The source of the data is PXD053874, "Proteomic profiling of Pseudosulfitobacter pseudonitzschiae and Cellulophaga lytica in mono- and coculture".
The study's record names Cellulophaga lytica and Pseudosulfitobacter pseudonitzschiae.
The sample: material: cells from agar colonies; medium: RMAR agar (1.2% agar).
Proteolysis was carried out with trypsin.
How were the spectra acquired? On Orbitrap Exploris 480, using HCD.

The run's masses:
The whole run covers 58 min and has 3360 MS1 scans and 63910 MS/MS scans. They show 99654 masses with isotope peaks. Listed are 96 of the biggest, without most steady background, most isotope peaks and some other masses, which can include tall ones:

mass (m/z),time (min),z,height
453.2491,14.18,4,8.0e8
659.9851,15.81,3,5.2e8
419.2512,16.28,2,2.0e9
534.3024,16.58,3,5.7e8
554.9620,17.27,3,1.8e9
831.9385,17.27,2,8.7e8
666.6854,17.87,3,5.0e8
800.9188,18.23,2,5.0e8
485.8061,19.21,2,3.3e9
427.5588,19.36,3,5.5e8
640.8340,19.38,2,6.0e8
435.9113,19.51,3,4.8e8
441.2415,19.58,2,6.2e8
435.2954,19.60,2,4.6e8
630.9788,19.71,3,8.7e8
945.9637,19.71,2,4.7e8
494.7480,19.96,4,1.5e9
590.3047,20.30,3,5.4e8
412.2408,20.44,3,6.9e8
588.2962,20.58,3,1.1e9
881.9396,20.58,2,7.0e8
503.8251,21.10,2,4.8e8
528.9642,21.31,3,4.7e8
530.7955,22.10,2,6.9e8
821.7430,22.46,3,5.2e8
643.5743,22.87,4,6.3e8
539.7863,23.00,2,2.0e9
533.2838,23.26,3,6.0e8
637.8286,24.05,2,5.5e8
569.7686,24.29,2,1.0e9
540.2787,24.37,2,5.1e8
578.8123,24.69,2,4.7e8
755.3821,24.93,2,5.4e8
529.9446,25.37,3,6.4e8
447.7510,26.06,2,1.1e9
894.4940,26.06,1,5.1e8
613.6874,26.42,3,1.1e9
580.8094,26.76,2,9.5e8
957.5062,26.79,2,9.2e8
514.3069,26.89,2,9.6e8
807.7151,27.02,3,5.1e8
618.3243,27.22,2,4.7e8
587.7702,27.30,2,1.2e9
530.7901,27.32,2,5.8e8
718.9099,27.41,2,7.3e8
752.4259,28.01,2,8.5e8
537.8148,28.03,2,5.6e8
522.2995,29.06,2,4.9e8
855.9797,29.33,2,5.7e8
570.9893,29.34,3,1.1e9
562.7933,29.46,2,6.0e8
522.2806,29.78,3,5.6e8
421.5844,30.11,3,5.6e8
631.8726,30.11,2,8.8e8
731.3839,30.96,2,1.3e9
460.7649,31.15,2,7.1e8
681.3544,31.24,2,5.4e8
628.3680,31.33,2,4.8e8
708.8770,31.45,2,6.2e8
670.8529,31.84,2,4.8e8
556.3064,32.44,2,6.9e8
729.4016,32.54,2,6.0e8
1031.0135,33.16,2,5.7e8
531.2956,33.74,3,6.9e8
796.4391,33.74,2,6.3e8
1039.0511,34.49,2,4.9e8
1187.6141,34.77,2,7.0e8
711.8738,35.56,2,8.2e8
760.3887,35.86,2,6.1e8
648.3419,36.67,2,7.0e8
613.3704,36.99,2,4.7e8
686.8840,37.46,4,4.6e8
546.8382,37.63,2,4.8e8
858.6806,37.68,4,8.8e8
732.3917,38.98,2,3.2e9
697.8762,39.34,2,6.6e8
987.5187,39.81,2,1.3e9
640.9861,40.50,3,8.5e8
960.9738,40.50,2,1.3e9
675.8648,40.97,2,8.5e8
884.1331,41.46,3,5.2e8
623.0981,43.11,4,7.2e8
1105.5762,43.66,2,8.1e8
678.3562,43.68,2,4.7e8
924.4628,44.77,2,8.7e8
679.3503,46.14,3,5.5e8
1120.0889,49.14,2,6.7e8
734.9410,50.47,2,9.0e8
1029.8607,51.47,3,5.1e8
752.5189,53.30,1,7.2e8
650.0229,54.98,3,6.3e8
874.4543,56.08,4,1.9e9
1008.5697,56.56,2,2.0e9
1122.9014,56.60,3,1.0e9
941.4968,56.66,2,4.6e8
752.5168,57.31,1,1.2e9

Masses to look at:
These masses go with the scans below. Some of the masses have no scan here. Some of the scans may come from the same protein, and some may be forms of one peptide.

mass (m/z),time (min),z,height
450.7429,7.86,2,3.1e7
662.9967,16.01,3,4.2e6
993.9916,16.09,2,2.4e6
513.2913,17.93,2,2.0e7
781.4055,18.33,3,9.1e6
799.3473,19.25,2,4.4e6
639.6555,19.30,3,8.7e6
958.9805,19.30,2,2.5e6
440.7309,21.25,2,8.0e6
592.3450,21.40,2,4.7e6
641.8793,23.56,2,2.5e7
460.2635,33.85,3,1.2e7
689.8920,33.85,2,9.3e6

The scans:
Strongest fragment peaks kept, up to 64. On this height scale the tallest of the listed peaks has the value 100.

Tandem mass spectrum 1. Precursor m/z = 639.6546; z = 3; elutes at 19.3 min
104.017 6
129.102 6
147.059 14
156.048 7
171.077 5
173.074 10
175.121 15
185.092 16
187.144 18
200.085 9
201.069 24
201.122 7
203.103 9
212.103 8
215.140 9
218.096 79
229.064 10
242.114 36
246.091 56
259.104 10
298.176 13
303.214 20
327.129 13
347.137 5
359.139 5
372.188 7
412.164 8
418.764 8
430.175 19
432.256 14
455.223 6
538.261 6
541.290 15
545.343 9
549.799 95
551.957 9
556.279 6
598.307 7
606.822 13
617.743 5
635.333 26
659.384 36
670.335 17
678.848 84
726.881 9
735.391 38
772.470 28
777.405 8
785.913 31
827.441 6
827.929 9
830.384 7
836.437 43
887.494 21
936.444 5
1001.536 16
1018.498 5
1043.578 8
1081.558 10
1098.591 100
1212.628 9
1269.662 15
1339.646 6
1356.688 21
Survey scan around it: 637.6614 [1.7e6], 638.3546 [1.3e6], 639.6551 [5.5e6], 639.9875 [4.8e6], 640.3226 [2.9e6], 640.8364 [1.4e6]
Peak labels: 175.12 (y1); 185.09 (internal TT-H2O); 187.14 (internal TI-CO); 201.12 (internal IS); 203.10 (internal TT); 212.10 (internal NP); 215.14 (internal TI); 218.10 (a2); 246.09 (b2); 259.10 (internal SGN); 303.21 (y2); 327.13 (internal PND); 347.14 (b3); 372.19 (internal ISGN); 430.18 (b4-H2O); 432.26 (y3); 541.29 (y9-NH3++); 545.34 (y4); 549.80 (y9++); 598.31 (y10-NH3++); 606.82 (y10++); 635.33 (y11++); 659.38 (y5); 670.34 (y12-NH3++); 678.85 (y12++); 726.88 (y13-NH3++); 735.39 (y13++); 772.47 (y6); 777.41 (y14-NH3++); 785.91 (y14++); 827.93 (y15-NH3++); 836.44 (y15++); 887.49 (y7); 1001.54 (y8); 1081.56 (y9-NH3); 1098.59 (y9); 1212.63 (y10); 1269.66 (y11); 1356.69 (y12)
Candidate peptides:
- AC[+71.0371]TTISGNPNDINIEKR - 0.90
Protein: Uncharacterized protein (Celly_1095, F0RFH6)

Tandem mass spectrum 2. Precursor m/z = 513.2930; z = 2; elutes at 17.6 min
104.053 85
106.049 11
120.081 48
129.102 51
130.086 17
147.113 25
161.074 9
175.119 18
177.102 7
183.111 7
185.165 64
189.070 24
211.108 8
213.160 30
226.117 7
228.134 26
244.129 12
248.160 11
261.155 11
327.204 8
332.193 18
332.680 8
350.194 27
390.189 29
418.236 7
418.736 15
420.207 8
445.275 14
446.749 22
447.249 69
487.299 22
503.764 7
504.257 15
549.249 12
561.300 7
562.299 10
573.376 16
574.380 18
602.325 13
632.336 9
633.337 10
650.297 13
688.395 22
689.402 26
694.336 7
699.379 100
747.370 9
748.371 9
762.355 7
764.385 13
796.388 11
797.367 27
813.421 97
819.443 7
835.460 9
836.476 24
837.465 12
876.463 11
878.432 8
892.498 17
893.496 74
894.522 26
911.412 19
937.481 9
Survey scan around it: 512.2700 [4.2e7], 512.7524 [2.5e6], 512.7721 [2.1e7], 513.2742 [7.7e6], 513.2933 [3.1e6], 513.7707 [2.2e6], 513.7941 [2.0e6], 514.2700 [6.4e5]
Peak labels: none made
Candidate peptides: none found
Some peaks fit a peptide that may have been co-isolated: INFTEGDTK/2 at m/z 512.75, with 147.11 (y1); 228.13 (b2); 248.16 (y2); 420.21 (y4); 549.25 (y5); 650.30 (y6); 797.37 (y7); 911.41 (y8)

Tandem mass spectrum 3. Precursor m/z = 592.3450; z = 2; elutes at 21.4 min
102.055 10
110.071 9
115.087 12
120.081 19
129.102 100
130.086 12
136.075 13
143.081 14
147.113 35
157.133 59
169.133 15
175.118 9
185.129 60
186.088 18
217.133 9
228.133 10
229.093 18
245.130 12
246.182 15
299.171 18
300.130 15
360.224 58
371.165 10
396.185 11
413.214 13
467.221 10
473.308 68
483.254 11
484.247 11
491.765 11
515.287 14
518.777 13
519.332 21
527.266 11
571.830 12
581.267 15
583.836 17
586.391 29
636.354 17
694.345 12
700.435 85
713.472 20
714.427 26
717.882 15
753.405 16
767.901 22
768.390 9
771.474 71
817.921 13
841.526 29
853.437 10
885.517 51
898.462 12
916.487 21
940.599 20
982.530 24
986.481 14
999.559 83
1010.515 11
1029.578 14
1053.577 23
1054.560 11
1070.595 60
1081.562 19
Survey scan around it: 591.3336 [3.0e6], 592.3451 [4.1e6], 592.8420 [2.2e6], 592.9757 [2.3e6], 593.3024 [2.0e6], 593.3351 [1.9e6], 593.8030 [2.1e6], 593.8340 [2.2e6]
Peak labels: 129.10 (y1-H2O); 130.09 (y1-NH3); 147.11 (y1); 157.13 (a2); 185.13 (b2); 186.09 (internal AN); 228.13 (internal NI); 229.09 (internal NN); 246.18 (y2); 299.17 (b3); 300.13 (internal ANN); 360.22 (y3); 371.17 (internal ANNA); 396.19 (b4-NH3); 413.21 (b4); 467.22 (b5-NH3); 473.31 (y4); 484.25 (b5); 491.77 (y9-NH3++); 581.27 (b6-NH3); 586.39 (y5); 694.35 (b7-NH3); 700.44 (y6); 771.47 (y7); 885.52 (y8); 982.53 (y9-NH3); 999.56 (y9); 1053.58 (y10-NH3); 1070.60 (y10)
Candidate peptides:
- IANNANIINVK - 0.99
Protein: Uncharacterized protein (Celly_1095, F0RFH6)

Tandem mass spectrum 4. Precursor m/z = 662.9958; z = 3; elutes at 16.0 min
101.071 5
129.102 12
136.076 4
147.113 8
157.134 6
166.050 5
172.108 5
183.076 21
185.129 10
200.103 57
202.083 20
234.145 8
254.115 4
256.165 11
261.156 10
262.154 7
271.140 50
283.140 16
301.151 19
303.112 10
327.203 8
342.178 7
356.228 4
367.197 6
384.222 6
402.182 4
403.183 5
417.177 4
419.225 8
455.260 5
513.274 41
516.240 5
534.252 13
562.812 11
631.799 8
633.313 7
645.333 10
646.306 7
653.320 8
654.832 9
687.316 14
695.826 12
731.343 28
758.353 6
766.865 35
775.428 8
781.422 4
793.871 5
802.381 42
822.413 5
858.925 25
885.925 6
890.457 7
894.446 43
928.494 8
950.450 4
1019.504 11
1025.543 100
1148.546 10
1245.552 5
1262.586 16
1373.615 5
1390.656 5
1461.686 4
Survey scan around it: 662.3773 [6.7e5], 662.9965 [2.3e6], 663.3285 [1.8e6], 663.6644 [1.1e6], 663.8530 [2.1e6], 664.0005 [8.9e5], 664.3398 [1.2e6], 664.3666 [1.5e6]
Peak labels: 101.07 (immonium Q); 129.10 (y1-H2O); 147.11 (y1); 157.13 (internal AL-CO); 172.11 (a2); 183.08 (b2-NH3); 185.13 (internal AL); 200.10 (b2); 202.08 (internal NS); 234.15 (y2); 254.12 (b3-NH3); 256.17 (internal ALA); 271.14 (b3); 327.20 (internal ALAA); 342.18 (internal AAAQ); 356.23 (a4); 367.20 (b4-NH3); 384.22 (b4); 419.23 (y4); 455.26 (b5); 516.24 (y5-H2O); 534.25 (y5); 631.80 (y11++); 687.32 (y12-NH3++); 695.83 (y12++); 731.34 (y13++); 758.35 (y14-NH3++); 766.87 (y14++); 775.43 (y7); 793.87 (y15-NH3++); 802.38 (y15++); 822.41 (b9-NH3); 858.93 (y16++); 885.93 (y17-NH3++); 890.46 (y8); 894.45 (y17++); 1019.50 (y9); 1148.55 (y10); 1245.55 (y11-NH3); 1262.59 (y11); 1373.62 (y12-NH3); 1390.66 (y12); 1461.69 (y13)
Candidate peptides:
- AQALAAAQNEEDLKDANSK - 0.99
Protein: Uncharacterized protein (Celly_1095, F0RFH6)

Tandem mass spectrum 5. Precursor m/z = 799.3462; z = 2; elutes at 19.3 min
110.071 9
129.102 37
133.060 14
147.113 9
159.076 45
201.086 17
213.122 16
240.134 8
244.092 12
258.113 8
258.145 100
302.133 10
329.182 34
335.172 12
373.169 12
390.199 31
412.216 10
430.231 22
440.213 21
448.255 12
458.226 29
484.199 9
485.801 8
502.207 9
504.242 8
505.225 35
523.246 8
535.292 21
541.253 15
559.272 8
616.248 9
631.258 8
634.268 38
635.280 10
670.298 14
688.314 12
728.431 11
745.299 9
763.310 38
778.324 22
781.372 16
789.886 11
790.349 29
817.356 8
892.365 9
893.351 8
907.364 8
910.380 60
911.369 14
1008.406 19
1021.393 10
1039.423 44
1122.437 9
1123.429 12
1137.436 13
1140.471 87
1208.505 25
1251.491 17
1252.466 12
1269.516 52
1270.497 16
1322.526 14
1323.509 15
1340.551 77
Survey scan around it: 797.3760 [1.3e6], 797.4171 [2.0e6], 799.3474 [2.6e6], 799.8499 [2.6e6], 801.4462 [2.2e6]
Peak labels: none made
Candidate peptides: no confident match

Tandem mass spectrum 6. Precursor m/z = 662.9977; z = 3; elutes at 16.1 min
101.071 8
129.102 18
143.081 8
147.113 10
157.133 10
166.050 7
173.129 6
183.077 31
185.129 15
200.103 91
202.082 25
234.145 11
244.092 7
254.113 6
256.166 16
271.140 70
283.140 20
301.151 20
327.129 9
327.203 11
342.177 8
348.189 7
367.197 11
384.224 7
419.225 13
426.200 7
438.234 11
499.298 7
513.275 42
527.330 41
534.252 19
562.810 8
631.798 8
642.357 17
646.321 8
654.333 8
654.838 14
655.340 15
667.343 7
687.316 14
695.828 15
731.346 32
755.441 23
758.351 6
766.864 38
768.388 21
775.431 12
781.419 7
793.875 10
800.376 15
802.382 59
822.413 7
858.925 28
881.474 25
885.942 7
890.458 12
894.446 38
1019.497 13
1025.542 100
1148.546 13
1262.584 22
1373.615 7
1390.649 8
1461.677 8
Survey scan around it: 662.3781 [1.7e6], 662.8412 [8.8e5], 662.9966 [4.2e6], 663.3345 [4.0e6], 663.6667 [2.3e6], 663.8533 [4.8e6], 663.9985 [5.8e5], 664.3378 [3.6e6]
Same precursor as scan 4 and at about the same time. Shared peaks include scan 4's y12, y12++, y13, y13++, y14++, y15++, y16++ and y17++.
Peak labels: 101.07 (immonium Q); 129.10 (y1-H2O); 143.08 (internal AA); 147.11 (y1); 157.13 (internal AL-CO); 183.08 (b2-NH3); 185.13 (internal AL); 200.10 (b2); 202.08 (internal NS); 234.15 (y2); 244.09 (internal NE); 254.11 (b3-NH3); 256.17 (internal ALA); 271.14 (b3); 327.20 (internal ALAA); 342.18 (internal AAAQ); 348.19 (y3); 367.20 (b4-NH3); 384.22 (b4); 419.23 (y4); 438.23 (b5-NH3); 534.25 (y5); 631.80 (y11++); 687.32 (y12-NH3++); 695.83 (y12++); 731.35 (y13++); 758.35 (y14-NH3++); 766.86 (y14++); 775.43 (y7); 793.88 (y15-NH3++); 802.38 (y15++); 822.41 (b9-NH3); 858.93 (y16++); 890.46 (y8); 894.45 (y17++); 1019.50 (y9); 1148.55 (y10); 1262.58 (y11); 1373.62 (y12-NH3); 1390.65 (y12); 1461.68 (y13)
Candidate peptides:
- AQALAAAQNEEDLKDANSK - 0.99
Protein: Uncharacterized protein (Celly_1095, F0RFH6)

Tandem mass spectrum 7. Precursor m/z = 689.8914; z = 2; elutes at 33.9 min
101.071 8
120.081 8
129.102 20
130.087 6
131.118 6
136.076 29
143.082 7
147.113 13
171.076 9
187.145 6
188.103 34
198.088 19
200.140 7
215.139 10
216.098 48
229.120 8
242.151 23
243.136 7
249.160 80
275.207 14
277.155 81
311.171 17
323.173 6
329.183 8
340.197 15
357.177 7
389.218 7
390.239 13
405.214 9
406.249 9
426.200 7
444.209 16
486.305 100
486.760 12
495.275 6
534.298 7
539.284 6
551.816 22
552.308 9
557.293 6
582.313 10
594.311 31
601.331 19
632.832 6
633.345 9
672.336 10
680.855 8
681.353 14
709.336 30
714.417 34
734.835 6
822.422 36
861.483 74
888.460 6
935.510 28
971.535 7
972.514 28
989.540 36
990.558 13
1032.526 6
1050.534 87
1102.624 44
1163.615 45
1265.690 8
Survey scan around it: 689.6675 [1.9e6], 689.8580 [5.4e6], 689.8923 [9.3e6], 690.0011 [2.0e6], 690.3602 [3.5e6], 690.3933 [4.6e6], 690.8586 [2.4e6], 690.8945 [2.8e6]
Peak labels: 101.07 (immonium Q); 120.08 (immonium F); 129.10 (y1-H2O); 130.09 (y1-NH3); 136.08 (immonium Y); 147.11 (y1); 229.12 (internal LD); 242.15 (internal LQ); 249.16 (a2); 275.21 (y2); 277.16 (b2); 340.20 (internal PNK); 389.22 (internal LQF); 390.24 (b3); 405.21 (internal YLQ); 486.31 (y4); 486.76 (y8-NH3++); 495.28 (y8++); 551.82 (y9++); 601.33 (y5); 633.35 (y10++); 714.42 (y6); 861.48 (y7); 971.54 (y8-H2O); 972.51 (b8-H2O); 989.54 (y8); 1102.62 (y9); 1265.69 (y10)
Candidate peptides:
- LYLQFLDPNKK - 0.99
Protein: Uncharacterized protein (Celly_1095, F0RFH6)
Looks chimeric with: NTIDLIDGMMKK/2 at m/z 689.86, with 216.10 (b2); 329.18 (b3); 406.25 (y3); 444.21 (b4); 557.29 (b5); 594.31 (y5); 709.34 (y6); 822.42 (y7); 935.51 (y8); 1050.53 (y9); 1163.62 (y10)

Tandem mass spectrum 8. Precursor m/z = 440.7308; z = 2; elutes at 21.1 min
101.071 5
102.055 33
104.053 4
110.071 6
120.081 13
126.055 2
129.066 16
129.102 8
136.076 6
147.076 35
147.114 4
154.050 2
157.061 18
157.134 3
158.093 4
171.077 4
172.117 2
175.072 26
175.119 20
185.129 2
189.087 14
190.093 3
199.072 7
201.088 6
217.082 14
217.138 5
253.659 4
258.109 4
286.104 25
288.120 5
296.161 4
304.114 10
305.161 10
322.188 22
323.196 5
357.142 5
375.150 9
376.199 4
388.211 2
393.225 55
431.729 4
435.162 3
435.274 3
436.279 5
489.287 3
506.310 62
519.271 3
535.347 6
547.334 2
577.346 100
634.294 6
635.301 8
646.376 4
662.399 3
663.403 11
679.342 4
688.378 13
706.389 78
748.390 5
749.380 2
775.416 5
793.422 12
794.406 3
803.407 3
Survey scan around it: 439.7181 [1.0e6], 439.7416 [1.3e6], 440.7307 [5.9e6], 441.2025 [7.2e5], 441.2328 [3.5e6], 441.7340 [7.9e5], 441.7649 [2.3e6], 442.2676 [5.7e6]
Peak labels: 102.06 (immonium E); 120.08 (immonium F); 147.08 (a2); 157.06 (b2-H2O); 157.13 (internal AL-CO); 158.09 (y1-NH3); 175.07 (b2); 175.12 (y1); 185.13 (internal AL); 189.09 (internal SE-CO); 190.09 (internal SE-CO iso1); 199.07 (internal SE-H2O); 201.09 (internal EA); 217.08 (internal SE); 253.66 (y4++); 286.10 (b3-H2O); 288.12 (internal SEA); 304.11 (b3); 305.16 (y2-NH3); 322.19 (y2); 357.14 (b4-H2O); 375.15 (b4); 376.20 (y3-NH3); 388.21 (y7-H2O++); 393.23 (y3); 431.73 (p-H2O++); 489.29 (y4-NH3); 506.31 (y4); 577.35 (y5); 688.38 (y6-H2O); 706.39 (y6); 775.42 (y7-H2O); 793.42 (y7)
Candidate peptides:
- SSEALAFR - 0.99
Protein: Uncharacterized protein (Celly_1095, F0RFH6)

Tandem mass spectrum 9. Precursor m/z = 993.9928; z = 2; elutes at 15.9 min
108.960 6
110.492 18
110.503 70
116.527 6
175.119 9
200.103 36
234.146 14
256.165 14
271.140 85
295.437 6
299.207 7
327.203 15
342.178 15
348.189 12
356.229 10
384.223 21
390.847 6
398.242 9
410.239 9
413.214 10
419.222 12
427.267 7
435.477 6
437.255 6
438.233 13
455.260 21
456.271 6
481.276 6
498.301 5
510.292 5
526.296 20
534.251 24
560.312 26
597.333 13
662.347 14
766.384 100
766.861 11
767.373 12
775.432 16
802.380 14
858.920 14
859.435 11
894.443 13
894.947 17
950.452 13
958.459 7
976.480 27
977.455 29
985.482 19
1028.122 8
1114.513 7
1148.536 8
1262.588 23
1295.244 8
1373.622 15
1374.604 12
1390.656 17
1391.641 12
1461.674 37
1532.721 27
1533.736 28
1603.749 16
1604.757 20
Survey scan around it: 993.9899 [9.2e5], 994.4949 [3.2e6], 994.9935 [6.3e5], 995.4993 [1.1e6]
Same neutral mass as scan 6, in a different charge state and at about the same time. Shared peaks include scan 6's y10, y11, y12, y13, y14++, y15++, y16++ and y17++.
Peak labels: 200.10 (b2); 234.15 (y2); 256.17 (internal ALA); 271.14 (b3); 327.20 (internal ALAA); 342.18 (internal AAAQ); 348.19 (y3); 356.23 (a4); 384.22 (b4); 419.22 (y4); 427.27 (a5); 437.26 (b5-H2O); 438.23 (b5-NH3); 455.26 (b5); 498.30 (a6); 526.30 (b6); 534.25 (y5); 597.33 (b7); 662.35 (y6); 766.86 (y14++); 775.43 (y7); 802.38 (y15++); 858.92 (y16++); 894.44 (y17++); 894.95 (y17++ iso1); 950.45 (b10-H2O); 958.46 (y18++); 985.48 (p-NH3++); 1148.54 (y10); 1262.59 (y11); 1373.62 (y12-NH3); 1390.66 (y12); 1461.67 (y13); 1532.72 (y14); 1533.74 (y14 iso1); 1603.75 (y15); 1604.76 (y15 iso1)
Candidate peptides:
- AQALAAAQNEEDLKDANSK - 0.99
Protein: Uncharacterized protein (Celly_1095, F0RFH6)

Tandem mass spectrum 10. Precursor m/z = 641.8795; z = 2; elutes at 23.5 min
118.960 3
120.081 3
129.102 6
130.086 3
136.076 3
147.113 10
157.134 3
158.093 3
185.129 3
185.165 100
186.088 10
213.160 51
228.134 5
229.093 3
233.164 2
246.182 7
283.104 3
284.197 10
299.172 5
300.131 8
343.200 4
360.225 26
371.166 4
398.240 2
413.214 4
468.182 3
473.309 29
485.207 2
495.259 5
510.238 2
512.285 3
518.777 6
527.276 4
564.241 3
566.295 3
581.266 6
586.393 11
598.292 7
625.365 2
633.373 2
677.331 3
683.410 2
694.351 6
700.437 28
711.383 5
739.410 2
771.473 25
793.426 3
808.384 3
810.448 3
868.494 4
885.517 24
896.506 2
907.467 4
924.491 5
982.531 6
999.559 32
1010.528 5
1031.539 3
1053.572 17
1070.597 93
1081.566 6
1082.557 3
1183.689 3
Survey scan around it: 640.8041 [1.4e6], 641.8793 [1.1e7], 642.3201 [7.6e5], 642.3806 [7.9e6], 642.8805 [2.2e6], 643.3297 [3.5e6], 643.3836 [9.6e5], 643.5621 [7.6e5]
Compared with scan 3, this peptide measures about 99.07 Da heavier. Recurring here: scan 3's y3, y4, y5, y6, y7, y8, y9 and y10. Moved by the same mass: scan 3's b2 to 284.20 (b3 here), b3 to 398.24 (b4 here), b4 to 512.29 (b5 here).
Peak labels: 129.10 (y1-H2O); 130.09 (y1-NH3); 147.11 (y1); 157.13 (internal IA-CO); 158.09 (internal AN-CO); 185.13 (internal IA); 185.17 (a2); 186.09 (internal AN); 213.16 (b2); 228.13 (internal NI); 229.09 (internal NN); 246.18 (y2); 284.20 (b3); 299.17 (internal IAN); 300.13 (internal ANN); 343.20 (y3-NH3); 360.23 (y3); 371.17 (internal ANNA); 398.24 (b4); 413.21 (internal IANN); 473.31 (y4); 495.26 (b5-NH3); 512.29 (b5); 566.30 (b6-NH3); 586.39 (y5); 683.41 (y6-NH3); 700.44 (y6); 771.47 (y7); 793.43 (b8-NH3); 810.45 (b8); 868.49 (y8-NH3); 885.52 (y8); 982.53 (y9-NH3); 999.56 (y9); 1053.57 (y10-NH3); 1070.60 (y10); 1183.69 (y11)
Candidate peptides:
- VIANNANIINVK - 0.99
Protein: Uncharacterized protein (Celly_1095, F0RFH6)

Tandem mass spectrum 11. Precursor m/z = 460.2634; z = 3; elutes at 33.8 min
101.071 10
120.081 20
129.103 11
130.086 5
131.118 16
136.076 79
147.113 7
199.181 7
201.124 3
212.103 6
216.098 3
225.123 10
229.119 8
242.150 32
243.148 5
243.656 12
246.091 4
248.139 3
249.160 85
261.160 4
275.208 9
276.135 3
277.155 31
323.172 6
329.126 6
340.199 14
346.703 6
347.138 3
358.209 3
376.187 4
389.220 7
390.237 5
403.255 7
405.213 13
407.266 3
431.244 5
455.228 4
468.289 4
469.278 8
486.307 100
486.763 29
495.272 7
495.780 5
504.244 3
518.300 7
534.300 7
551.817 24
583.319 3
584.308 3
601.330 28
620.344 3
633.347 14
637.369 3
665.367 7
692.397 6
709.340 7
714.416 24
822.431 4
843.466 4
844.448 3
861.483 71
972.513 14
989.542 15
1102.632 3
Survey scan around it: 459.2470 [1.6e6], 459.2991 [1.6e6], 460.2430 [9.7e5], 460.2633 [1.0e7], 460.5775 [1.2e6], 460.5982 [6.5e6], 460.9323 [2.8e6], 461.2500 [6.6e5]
Same neutral mass as scan 7, in a different charge state and at about the same time. Recurring here: scan 7's y5, y6, y7, y8, y8++, y9, y9++ and y10++.
Peak labels: 101.07 (immonium Q); 120.08 (immonium F); 129.10 (y1-H2O); 130.09 (y1-NH3); 136.08 (immonium Y); 147.11 (y1); 201.12 (internal LD-CO); 212.10 (internal PN); 229.12 (internal LD); 242.15 (internal LQ); 243.66 (y4++); 248.14 (internal QF-CO); 249.16 (a2); 261.16 (internal FL); 275.21 (y2); 276.14 (internal QF); 277.16 (b2); 340.20 (internal PNK); 376.19 (internal FLD); 389.22 (internal LQF); 390.24 (b3); 405.21 (internal YLQ); 431.24 (y7++); 455.23 (internal DPNK); 469.28 (y4-NH3); 486.31 (y4); 486.76 (y8-NH3++); 495.27 (y8++); 504.24 (internal QFLD); 518.30 (b4); 551.82 (y9++); 583.32 (y5-H2O); 584.31 (y5-NH3); 601.33 (y5); 633.35 (y10++); 637.37 (a5); 665.37 (b5); 714.42 (y6); 843.47 (y7-H2O); 861.48 (y7); 972.51 (b8-H2O); 989.54 (y8); 1102.63 (y9)
Candidate peptides:
- LYLQFLDPNKK - 0.99
Protein: Uncharacterized protein (Celly_1095, F0RFH6)

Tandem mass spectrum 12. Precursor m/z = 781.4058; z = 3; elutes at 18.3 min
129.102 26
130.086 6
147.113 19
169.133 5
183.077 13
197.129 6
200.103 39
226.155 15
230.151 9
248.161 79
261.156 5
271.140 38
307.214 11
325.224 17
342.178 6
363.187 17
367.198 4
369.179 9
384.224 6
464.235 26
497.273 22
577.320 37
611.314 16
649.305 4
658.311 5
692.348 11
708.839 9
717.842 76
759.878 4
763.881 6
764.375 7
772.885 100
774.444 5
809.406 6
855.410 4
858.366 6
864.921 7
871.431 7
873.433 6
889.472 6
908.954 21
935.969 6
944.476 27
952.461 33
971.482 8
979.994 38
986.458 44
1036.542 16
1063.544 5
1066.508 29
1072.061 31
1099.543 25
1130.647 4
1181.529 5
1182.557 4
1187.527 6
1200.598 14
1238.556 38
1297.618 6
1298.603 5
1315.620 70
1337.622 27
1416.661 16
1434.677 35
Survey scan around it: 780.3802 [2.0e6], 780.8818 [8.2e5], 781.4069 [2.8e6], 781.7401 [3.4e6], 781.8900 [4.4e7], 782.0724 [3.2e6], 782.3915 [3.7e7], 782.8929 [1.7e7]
Relative to scan 6, the neutral mass is about 355.22 Da heavier. Recurring here: scan 6's b2, b3, b4 and y1. Moved by the same mass, divided by the ion's charge: scan 6's y4 to 774.44 (y7 here), y5 to 889.47 (y8 here), y7 to 1130.65 (y10 here), y11++ to 809.41 (y14++ here), y12++ to 873.43 (y15++ here).
Peak labels: 129.10 (y1-H2O); 130.09 (y1-NH3); 147.11 (y1); 183.08 (b2-NH3); 200.10 (b2); 261.16 (y2); 271.14 (b3); 342.18 (internal AAAQ); 367.20 (b4-NH3); 384.22 (b4); 774.44 (y7); 809.41 (y14++); 864.92 (y15-NH3++); 873.43 (y15++); 889.47 (y8); 908.95 (y16++); 935.97 (y17-NH3++); 944.48 (y17++); 971.48 (y18-NH3++); 979.99 (y18++); 1036.54 (y19++); 1063.54 (y20-NH3++); 1072.06 (y20++); 1130.65 (y10)
Candidate peptides:
- AQALAAAQNEEDLKDANSKLNK - 0.99
Protein: Uncharacterized protein (Celly_1095, F0RFH6)
Looks chimeric with: KPVGDNPYDITDTK/2 at m/z 781.89, with 226.16 (b2); 248.16 (y2); 325.22 (b3); 363.19 (y3); 464.24 (y4); 497.27 (b5); 577.32 (y5); 611.31 (b6); 692.35 (y6); 855.41 (y7); 871.43 (b8); 952.46 (y8); 986.46 (b9); 1066.51 (y9); 1099.54 (b10); 1181.53 (y10); 1200.60 (b11); 1238.56 (y11); 1315.62 (b12); 1337.62 (y12); 1416.66 (b13); 1434.68 (y13)

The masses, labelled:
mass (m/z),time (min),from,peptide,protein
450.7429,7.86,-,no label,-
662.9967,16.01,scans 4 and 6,AQALAAAQNEEDLKDANSK,Uncharacterized protein (F0RFH6)
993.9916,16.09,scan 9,AQALAAAQNEEDLKDANSK,Uncharacterized protein (F0RFH6)
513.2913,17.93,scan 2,no label,-
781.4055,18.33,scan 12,AQALAAAQNEEDLKDANSKLNK,Uncharacterized protein (F0RFH6)
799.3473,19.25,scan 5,no label,-
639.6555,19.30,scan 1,AC[+71.0371]TTISGNPNDINIEKR,Uncharacterized protein (F0RFH6)
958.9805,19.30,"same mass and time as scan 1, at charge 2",AC[+71.0371]TTISGNPNDINIEKR,Uncharacterized protein (F0RFH6)
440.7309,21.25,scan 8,SSEALAFR,Uncharacterized protein (F0RFH6)
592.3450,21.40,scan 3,IANNANIINVK,Uncharacterized protein (F0RFH6)
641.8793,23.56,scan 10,VIANNANIINVK,Uncharacterized protein (F0RFH6)
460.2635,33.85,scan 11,LYLQFLDPNKK,Uncharacterized protein (F0RFH6)
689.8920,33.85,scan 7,LYLQFLDPNKK,Uncharacterized protein (F0RFH6)

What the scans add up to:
- Scans 1, 3, 4, 6, 7, 8, 9, 10, 11 and 12: 7 peptides of Uncharacterized protein (Celly_1095, F0RFH6). These scans cover residues 145-166, 178-185 and 205-244 of its 298 residues.